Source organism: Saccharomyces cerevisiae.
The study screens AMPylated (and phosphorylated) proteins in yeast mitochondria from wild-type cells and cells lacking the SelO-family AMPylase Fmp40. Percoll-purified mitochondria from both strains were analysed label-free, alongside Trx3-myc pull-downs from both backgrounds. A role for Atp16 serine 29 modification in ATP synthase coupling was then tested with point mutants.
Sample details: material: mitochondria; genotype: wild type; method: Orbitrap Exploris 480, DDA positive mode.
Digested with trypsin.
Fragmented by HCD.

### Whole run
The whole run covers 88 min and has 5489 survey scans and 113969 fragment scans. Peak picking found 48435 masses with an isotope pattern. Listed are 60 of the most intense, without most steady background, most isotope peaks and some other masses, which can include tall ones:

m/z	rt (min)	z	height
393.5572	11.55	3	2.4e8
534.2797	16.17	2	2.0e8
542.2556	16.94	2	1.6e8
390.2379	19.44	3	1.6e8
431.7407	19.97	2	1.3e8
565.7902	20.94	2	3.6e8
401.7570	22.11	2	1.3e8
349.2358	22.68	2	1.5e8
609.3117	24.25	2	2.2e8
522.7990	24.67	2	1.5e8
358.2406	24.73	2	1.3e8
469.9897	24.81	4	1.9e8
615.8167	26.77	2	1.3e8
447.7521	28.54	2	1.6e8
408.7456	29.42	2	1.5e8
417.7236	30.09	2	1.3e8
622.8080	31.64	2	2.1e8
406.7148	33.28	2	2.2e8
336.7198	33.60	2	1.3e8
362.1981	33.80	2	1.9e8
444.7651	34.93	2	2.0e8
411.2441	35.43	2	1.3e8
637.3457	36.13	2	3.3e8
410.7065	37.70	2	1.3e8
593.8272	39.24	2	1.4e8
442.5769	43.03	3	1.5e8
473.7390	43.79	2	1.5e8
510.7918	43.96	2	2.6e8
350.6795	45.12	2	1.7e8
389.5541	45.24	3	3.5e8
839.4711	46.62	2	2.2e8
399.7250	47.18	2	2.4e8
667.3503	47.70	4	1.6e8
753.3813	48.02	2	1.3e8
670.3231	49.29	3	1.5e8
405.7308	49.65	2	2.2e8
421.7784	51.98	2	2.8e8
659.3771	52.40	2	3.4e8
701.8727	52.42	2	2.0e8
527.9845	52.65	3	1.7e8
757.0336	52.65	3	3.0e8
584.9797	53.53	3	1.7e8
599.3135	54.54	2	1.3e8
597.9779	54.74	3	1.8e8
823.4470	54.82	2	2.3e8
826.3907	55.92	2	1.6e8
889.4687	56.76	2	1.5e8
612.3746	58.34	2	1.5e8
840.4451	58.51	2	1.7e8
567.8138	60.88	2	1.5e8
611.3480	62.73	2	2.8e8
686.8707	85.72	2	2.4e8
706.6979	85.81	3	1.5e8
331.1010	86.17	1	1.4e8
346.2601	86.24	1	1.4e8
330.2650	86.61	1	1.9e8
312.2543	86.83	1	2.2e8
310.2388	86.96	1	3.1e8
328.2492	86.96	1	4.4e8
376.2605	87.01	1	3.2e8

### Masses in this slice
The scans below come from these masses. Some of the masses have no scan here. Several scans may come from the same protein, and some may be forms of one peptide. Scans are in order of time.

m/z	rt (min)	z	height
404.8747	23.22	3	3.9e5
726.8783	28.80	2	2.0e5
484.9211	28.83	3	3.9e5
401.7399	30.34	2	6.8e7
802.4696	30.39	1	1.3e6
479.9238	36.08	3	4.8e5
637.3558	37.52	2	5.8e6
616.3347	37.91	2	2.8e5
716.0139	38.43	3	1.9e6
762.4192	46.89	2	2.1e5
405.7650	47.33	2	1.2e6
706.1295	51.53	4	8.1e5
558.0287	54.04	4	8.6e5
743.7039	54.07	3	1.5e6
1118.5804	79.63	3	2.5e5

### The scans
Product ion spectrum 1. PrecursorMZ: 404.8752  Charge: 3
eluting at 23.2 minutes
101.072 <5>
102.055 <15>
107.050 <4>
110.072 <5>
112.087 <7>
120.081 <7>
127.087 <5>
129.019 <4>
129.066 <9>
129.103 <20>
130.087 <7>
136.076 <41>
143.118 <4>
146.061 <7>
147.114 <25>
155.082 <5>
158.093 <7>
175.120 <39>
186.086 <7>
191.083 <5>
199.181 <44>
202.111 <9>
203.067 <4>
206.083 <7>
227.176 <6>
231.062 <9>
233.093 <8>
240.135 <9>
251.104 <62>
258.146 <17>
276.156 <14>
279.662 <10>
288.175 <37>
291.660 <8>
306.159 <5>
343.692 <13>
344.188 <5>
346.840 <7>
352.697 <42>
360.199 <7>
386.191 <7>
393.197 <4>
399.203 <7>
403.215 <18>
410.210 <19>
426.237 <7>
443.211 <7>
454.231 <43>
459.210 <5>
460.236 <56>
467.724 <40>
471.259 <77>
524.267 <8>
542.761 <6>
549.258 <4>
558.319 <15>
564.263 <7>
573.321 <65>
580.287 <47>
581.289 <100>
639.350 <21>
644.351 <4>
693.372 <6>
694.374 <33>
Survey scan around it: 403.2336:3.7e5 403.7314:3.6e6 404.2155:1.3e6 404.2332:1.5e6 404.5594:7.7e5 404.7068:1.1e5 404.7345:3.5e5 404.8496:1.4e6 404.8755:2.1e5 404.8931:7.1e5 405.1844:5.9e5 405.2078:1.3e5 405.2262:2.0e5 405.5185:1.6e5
Explained peaks: no ion series assigned
Rank 1: no confident match

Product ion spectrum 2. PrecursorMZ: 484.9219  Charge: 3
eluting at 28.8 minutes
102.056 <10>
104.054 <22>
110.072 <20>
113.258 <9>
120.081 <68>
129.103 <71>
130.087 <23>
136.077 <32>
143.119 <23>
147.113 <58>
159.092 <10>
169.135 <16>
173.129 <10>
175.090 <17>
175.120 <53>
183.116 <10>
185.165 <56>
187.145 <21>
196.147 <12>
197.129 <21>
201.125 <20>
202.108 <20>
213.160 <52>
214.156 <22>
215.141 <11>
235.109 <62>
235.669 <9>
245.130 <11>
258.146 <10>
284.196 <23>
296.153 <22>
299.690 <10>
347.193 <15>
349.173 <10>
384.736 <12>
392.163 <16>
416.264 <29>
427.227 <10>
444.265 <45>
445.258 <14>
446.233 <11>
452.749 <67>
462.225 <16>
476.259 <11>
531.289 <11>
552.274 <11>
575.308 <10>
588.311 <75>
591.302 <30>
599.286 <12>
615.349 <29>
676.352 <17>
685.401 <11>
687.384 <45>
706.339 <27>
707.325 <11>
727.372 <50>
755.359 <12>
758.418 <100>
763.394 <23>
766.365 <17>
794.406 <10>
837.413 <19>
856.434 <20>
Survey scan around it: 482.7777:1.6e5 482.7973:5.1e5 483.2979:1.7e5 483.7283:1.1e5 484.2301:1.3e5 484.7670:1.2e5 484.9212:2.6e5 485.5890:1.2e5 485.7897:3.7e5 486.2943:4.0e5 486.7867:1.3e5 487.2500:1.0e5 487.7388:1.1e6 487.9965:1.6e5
Explained peaks: {"147.113": "y1 +K", "347.193": "y3 +AE", "462.225": "y4 +D", "575.308": "y5 +I", "676.352": "y6 +T", "763.394": "y7 +S", "444.265": "b4", "591.302": "b5 +M(+15.99)", "296.153": "b5++", "129.103": "y1-H2O", "130.087": "y1-NH3", "258.146": "y2-H2O", "183.116": "b2-NH3", "102.056": "immonium E", "104.054": "immonium M", "120.081": "immonium F"}
Rank 1: KAPFM(+15.99)VSTIDAEK, probability 99%
From: Proline dehydrogenase, mitochondrial (PUT1, P09368)

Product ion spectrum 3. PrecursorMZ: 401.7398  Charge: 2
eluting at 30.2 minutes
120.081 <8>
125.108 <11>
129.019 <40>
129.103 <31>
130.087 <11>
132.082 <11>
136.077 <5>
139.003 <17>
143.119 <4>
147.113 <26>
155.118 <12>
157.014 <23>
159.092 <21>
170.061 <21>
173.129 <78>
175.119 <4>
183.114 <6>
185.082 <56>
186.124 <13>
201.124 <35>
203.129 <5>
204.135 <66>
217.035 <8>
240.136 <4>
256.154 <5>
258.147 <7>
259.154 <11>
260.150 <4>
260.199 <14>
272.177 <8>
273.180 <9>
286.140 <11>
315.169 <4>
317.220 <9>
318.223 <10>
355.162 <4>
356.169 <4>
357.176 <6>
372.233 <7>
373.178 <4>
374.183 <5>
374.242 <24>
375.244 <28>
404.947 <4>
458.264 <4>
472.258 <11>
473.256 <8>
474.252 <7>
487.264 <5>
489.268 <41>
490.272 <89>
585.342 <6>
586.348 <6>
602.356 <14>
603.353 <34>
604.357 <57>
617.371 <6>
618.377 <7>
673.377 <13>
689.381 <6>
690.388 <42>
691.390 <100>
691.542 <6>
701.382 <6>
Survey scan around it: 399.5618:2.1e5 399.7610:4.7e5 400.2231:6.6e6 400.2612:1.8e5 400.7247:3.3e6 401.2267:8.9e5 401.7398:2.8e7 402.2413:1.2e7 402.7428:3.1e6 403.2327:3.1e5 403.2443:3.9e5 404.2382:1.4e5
Explained peaks: {"147.113": "y1 +K", "260.199": "y2 +I", "374.242": "y3 +N", "489.268": "y4 +D", "602.356": "y5 +L", "689.381": "y6 +S", "201.124": "b2 +LS", "129.103": "y1-H2O", "130.087": "y1-NH3", "183.114": "b2-H2O", "173.129": "a2"}
Rank 1: LSLDNIK, probability 99%
From: Pre-mRNA-processing ATP-dependent RNA helicase PRP5 (PRP5, P21372)

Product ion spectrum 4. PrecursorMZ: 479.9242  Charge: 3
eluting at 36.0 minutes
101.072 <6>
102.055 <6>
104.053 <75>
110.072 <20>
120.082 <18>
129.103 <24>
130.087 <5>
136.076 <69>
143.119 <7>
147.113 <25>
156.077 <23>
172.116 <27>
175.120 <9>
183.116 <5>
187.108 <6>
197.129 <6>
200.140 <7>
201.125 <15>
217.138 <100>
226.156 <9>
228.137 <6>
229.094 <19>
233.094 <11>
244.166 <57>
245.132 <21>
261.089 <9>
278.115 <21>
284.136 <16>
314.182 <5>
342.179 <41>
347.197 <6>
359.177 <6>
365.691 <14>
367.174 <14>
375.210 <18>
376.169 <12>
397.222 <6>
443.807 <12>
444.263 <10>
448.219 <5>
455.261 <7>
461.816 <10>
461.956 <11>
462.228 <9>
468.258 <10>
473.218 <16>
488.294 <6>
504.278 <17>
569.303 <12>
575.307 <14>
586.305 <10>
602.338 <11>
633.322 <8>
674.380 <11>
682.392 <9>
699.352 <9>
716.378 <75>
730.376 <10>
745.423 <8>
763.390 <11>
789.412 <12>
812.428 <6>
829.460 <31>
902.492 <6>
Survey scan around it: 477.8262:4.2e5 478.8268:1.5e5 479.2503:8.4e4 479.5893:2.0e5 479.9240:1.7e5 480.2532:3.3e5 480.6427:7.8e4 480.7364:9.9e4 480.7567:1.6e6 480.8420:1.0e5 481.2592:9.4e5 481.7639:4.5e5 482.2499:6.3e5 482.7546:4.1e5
Explained peaks: {"147.113": "y1 +K", "347.197": "y3 +AE", "462.228": "y4 +D", "763.390": "y7 +STI", "200.140": "b2 +KA", "444.263": "b4 +PF", "575.307": "b5 +M", "674.380": "b6 +V", "129.103": "y1-H2O", "130.087": "y1-NH3", "183.116": "b2-NH3", "102.055": "immonium E", "104.053": "immonium M", "120.082": "immonium F"}
Rank 1: KAPFMVSTIDAEK selected as M+1, probability 85%
From: Proline dehydrogenase, mitochondrial (PUT1, P09368)

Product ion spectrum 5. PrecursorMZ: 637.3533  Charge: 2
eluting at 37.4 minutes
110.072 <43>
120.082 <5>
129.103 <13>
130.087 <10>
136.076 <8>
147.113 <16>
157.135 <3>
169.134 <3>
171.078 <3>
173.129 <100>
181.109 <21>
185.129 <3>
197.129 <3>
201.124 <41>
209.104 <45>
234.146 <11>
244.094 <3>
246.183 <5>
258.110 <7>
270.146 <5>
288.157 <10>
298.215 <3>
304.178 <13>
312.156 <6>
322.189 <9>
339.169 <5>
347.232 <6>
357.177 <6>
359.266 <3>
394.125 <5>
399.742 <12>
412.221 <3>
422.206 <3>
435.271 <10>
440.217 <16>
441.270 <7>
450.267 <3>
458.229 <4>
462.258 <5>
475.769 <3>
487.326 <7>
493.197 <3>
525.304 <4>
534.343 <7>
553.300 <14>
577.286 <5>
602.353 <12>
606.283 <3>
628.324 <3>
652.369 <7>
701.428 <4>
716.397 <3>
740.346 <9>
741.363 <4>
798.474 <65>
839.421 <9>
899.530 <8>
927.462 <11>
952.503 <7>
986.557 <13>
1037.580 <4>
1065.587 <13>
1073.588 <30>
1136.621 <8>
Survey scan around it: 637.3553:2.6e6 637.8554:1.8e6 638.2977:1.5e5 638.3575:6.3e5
Explained peaks: {"147.113": "y1 +K", "246.183": "y2 +V", "359.266": "y3 +I", "487.326": "y4 +Q", "602.353": "y5 +D", "701.428": "y6 +V", "798.474": "y7 +P", "399.742": "y7++", "899.530": "y8 +T", "450.267": "y8++", "986.557": "y9 +S", "1073.588": "y10 +S", "201.124": "b2 +SL", "288.157": "b3 +S", "129.103": "y1-H2O", "130.087": "y1-NH3", "270.146": "b3-H2O", "357.177": "b4-H2O", "458.229": "b5-H2O", "173.129": "a2", "169.134": "int PV-CO", "197.129": "int PV", "244.094": "int DQ", "312.156": "int PVD", "440.217": "int PVDQ", "553.300": "int PVDQI", "652.369": "int PVDQIV"}
Rank 1: SLSSTPVDQIVK, probability 90%
From: Proline dehydrogenase, mitochondrial (PUT1, P09368)
Looks chimeric with: HALIVYDDLSK/2 at m/z 637.35, with b2 209.104, y2 234.146, b3 322.189, y3 347.232, b4 435.271, y4 462.258, b5 534.343, y5 577.286, y6 740.346, y7 839.421, b8 927.462, y8 952.503, y9 1065.587, y10 1136.621

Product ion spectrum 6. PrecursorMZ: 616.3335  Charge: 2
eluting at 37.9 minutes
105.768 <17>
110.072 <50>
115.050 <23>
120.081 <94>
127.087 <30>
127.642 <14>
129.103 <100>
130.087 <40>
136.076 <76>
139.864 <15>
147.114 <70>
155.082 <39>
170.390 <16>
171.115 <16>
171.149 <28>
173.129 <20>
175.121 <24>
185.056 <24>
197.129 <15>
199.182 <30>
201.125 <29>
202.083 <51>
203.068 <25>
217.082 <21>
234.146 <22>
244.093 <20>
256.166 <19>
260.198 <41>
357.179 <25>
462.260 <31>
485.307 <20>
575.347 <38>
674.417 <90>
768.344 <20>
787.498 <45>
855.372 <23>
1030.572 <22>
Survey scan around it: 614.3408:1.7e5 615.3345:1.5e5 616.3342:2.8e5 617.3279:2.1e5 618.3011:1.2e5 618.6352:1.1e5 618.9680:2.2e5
Explained peaks: {"147.114": "y1 +K", "260.198": "y2 +I", "462.260": "y4 +SD", "575.347": "y5 +I", "674.417": "y6 +V", "787.498": "y7 +I", "1030.572": "y9 +NE", "202.083": "b2 +SN", "129.103": "y1-H2O", "130.087": "y1-NH3", "185.056": "b2-NH3", "357.179": "int NEI"}
Rank 1: SNNEIVISDIK, probability 99%
From: Exonuclease V, mitochondrial (EXO5, P38289)

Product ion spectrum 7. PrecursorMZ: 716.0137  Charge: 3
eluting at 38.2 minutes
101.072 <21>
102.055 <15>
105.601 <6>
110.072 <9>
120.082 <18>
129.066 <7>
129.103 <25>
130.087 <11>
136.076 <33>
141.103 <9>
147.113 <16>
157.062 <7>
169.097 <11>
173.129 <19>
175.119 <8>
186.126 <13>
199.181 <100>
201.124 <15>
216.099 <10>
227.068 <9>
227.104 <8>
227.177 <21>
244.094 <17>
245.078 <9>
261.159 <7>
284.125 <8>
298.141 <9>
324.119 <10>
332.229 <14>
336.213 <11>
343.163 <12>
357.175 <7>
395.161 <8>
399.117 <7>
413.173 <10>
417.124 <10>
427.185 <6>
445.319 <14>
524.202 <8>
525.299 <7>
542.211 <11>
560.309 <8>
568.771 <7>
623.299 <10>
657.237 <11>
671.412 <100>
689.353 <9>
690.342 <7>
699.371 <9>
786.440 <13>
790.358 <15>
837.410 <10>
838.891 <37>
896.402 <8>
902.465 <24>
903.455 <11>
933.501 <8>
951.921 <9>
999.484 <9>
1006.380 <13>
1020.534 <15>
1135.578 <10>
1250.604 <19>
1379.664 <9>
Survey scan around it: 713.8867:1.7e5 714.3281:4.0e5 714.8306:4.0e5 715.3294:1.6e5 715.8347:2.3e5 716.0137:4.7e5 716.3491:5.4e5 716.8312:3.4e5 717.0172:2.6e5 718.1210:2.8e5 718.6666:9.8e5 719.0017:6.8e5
Explained peaks: {"147.113": "y1 +K", "332.229": "y3 +GK", "445.319": "y4 +I", "671.412": "y6 +PE", "336.213": "y6++", "786.440": "y7 +D", "933.501": "y8 +F", "1020.534": "y9 +S", "1135.578": "y10 +D", "1250.604": "y11 +D", "1379.664": "y12 +E", "790.358": "y14++ +AE", "838.891": "y15++ +P", "896.402": "y16++ +D", "227.177": "b2 +II", "129.103": "y1-H2O", "130.087": "y1-NH3", "951.921": "y17-NH3++", "199.181": "a2", "141.103": "int PA-CO", "169.097": "int PA", "186.126": "int GK", "216.099": "int QD-CO", "227.068": "int ED-H2O", "227.104": "int PE", "244.094": "int QD", "245.078": "int ED", "284.125": "int DPA", "298.141": "int PAE", "427.185": "int PAEE", "542.211": "int PAEED", "657.237": "int PAEEDD", "101.072": "immonium Q", "102.055": "immonium E", "120.082": "immonium F"}
Rank 1: IIQDPAEEDDSFDPEIGKK, probability 99%
From: Mitochondrial import inner membrane translocase subunit TIM54 (TIM54, P47045)

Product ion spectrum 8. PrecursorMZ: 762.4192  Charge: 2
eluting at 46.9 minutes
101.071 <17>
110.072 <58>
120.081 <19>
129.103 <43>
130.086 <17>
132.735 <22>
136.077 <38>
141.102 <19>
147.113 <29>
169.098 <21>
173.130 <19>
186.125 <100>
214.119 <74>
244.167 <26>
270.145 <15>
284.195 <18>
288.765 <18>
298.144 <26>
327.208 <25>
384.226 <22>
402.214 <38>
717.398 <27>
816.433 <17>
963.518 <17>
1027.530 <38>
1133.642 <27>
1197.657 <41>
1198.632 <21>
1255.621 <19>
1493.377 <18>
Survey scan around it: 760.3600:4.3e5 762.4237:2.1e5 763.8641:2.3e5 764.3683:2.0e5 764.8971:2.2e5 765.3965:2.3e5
Explained peaks: {"147.113": "y1 +K", "244.167": "y2 +P", "717.398": "y6", "1027.530": "y8 +FY", "214.119": "b2 +NV", "327.208": "b3 +I", "384.226": "b4 +G", "129.103": "y1-H2O", "130.086": "y1-NH3", "1133.642": "y10-CH4SO", "186.125": "a2", "120.081": "immonium F", "136.077": "immonium Y"}
Rank 1: NVIGIFYTM(+15.99)PKPK, probability 99%
From: Mitochondrial import inner membrane translocase subunit TIM54 (TIM54, P47045)

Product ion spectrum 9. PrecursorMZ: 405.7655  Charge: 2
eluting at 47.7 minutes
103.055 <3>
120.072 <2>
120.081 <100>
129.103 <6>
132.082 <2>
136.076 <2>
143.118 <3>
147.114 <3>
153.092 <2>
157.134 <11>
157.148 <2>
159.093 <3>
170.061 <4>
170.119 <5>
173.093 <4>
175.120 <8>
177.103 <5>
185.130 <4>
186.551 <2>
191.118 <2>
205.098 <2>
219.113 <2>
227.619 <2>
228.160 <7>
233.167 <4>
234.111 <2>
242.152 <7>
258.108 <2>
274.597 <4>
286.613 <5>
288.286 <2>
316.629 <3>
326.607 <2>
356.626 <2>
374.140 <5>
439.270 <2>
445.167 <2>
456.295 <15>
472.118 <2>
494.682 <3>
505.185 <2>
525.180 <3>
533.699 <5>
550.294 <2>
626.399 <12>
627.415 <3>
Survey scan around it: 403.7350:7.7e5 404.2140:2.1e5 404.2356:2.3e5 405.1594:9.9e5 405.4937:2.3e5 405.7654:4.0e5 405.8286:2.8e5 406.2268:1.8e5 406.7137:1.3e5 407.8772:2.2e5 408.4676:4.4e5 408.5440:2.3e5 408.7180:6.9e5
Explained peaks: no ion series assigned
Rank 1: no confident match

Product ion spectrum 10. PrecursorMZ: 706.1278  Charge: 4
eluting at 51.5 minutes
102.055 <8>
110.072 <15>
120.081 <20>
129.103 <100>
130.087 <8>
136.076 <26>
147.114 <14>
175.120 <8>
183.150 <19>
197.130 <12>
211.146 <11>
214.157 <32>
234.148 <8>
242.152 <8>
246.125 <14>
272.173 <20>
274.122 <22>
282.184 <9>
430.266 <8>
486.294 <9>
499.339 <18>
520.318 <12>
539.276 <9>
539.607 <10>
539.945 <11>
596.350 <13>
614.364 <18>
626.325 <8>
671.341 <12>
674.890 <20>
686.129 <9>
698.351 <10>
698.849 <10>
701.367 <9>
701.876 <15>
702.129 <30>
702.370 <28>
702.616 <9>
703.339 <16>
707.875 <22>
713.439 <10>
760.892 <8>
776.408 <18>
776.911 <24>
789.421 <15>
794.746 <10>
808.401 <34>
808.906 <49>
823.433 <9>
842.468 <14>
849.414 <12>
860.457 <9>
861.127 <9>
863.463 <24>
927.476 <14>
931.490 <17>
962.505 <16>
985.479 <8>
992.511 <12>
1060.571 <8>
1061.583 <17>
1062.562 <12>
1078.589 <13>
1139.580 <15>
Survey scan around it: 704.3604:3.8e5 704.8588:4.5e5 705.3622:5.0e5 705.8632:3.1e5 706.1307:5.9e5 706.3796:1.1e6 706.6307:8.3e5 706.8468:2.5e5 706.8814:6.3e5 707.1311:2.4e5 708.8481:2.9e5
Explained peaks: {"175.120": "y1 +R", "272.173": "y2 +P", "499.339": "y4 +KV", "614.364": "y5 +D", "713.439": "y6 +V", "842.468": "y7 +E", "703.339": "y12++", "808.401": "y14++ +PL", "539.276": "y14+++", "242.152": "b2 +QI", "1078.589": "b10", "596.350": "y5-H2O", "671.341": "y12-CH4SO++", "776.408": "y14-CH4SO++", "863.463": "y15-H2O++", "849.414": "b8-NH3", "962.505": "b9-NH3", "1060.571": "b10-H2O", "1061.583": "b10-NH3", "214.157": "a2", "701.876": "precursor-NH3++++", "282.184": "int PLA", "102.055": "immonium E", "110.072": "immonium H", "539.607": "y14+++ 13C", "539.945": "y14+++ 13C2", "702.129": "precursor-NH3++++ 13C", "776.911": "y14-CH4SO++ 13C", "808.906": "y14++ 13C"}
Rank 1: QILSHATDLVKPLAEESM(+15.99)EVDKVPR, probability 90%
From: Mitochondrial import inner membrane translocase subunit TIM54 (TIM54, P47045)

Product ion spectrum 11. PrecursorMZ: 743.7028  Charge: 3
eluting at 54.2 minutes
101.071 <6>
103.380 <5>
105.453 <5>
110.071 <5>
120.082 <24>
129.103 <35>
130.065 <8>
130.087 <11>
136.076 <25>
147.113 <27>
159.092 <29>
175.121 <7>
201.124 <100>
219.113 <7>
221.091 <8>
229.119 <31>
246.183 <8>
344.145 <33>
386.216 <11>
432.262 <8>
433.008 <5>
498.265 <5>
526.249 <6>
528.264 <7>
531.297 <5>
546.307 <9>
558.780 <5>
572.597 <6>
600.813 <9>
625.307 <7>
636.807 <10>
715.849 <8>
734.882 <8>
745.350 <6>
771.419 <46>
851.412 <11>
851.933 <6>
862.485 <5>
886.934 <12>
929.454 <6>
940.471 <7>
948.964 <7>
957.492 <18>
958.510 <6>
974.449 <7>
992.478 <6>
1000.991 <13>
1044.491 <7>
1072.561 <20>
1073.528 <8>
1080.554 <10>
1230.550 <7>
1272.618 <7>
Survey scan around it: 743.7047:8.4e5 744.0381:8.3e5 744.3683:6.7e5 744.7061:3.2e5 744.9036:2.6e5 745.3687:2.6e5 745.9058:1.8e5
Explained peaks: {"147.113": "y1 +K", "246.183": "y2 +V", "432.262": "y3 +W", "546.307": "y4 +N", "771.419": "y6 +PQ", "386.216": "y6++", "957.492": "y7 +W", "600.813": "y9++ +KD", "851.412": "y13++", "886.934": "y14++ +A", "1000.991": "y16++ +DL", "229.119": "b2 +DI", "344.145": "b3 +D", "528.264": "b5 +LA", "1272.618": "b11", "636.807": "b11++", "129.103": "y1-H2O", "130.087": "y1-NH3", "940.471": "y7-NH3", "992.478": "y16-NH3++", "201.124": "a2", "625.307": "int PQNWV", "101.071": "immonium Q", "159.092": "immonium W"}
Rank 1: DIDLAKDEEKDWPQNWVK, probability 99%
From: Mitochondrial import inner membrane translocase subunit TIM54 (TIM54, P47045)

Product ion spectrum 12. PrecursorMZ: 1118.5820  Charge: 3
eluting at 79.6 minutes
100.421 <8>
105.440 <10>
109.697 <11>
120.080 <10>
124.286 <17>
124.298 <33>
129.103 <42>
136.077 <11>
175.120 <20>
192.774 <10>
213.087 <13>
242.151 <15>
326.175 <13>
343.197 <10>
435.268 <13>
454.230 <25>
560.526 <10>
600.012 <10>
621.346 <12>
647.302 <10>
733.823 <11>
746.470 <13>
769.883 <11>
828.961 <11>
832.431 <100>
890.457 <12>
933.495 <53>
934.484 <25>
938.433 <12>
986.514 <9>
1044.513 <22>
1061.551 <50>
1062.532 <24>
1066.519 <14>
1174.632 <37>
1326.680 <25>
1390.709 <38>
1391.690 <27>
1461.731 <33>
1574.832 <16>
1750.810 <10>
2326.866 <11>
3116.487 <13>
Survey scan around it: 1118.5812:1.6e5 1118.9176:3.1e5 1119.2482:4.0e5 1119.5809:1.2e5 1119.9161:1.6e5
Explained peaks: {"175.120": "y1 +R", "435.268": "y3 +FI", "621.346": "y5 +GE", "832.431": "y7 +PN", "933.495": "y8 +T", "1061.551": "y9 +Q", "1174.632": "y10 +L", "1390.709": "y12 +SE", "1461.731": "y13 +A", "1574.832": "y14 +I", "746.470": "b6", "1326.680": "b11", "769.883": "b13++ +PD", "890.457": "b15++ +LQ", "1044.513": "y9-NH3", "213.087": "int PD", "242.151": "int LQ", "326.175": "int PDL", "343.197": "int LQT", "454.230": "int PDLQ", "120.080": "immonium F", "136.077": "immonium Y"}
Rank 1: FLKPFISSDQYPDLQIASELQTPNGEFIR, probability 90%
From: Mitochondrial import inner membrane translocase subunit TIM54 (TIM54, P47045)

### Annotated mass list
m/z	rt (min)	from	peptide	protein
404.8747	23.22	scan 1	no label	-
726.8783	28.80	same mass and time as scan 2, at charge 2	KAPFM(+15.99)VSTIDAEK	PUT1
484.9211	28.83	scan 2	KAPFM(+15.99)VSTIDAEK	PUT1
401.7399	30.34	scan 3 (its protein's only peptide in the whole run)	LSLDNIK	PRP5 (rests on one peptide)
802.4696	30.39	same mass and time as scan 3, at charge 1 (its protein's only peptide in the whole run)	LSLDNIK	PRP5 (rests on one peptide)
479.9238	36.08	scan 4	KAPFMVSTIDAEK selected as M+1	PUT1
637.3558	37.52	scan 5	SLSSTPVDQIVK	PUT1
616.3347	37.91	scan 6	SNNEIVISDIK	EXO5
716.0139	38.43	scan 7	IIQDPAEEDDSFDPEIGKK	TIM54
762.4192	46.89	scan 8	NVIGIFYTM(+15.99)PKPK	TIM54
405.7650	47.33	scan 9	no label	-
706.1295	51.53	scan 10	QILSHATDLVKPLAEESM(+15.99)EVDKVPR	TIM54
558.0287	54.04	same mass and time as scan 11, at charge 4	DIDLAKDEEKDWPQNWVK	TIM54
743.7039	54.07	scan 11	DIDLAKDEEKDWPQNWVK	TIM54
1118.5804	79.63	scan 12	FLKPFISSDQYPDLQIASELQTPNGEFIR	TIM54

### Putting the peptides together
- Scans 2, 4 and 5: 2 peptides of Proline dehydrogenase, mitochondrial (PUT1, P09368). These scans cover residues 150-161 and 248-260 of its 476 residues.
- Scans 7, 8, 10, 11 and 12: 5 peptides of Mitochondrial import inner membrane translocase subunit TIM54 (TIM54, P47045). These scans cover residues 61-85, 183-201, 210-222, 329-357 and 423-440 of its 478 residues.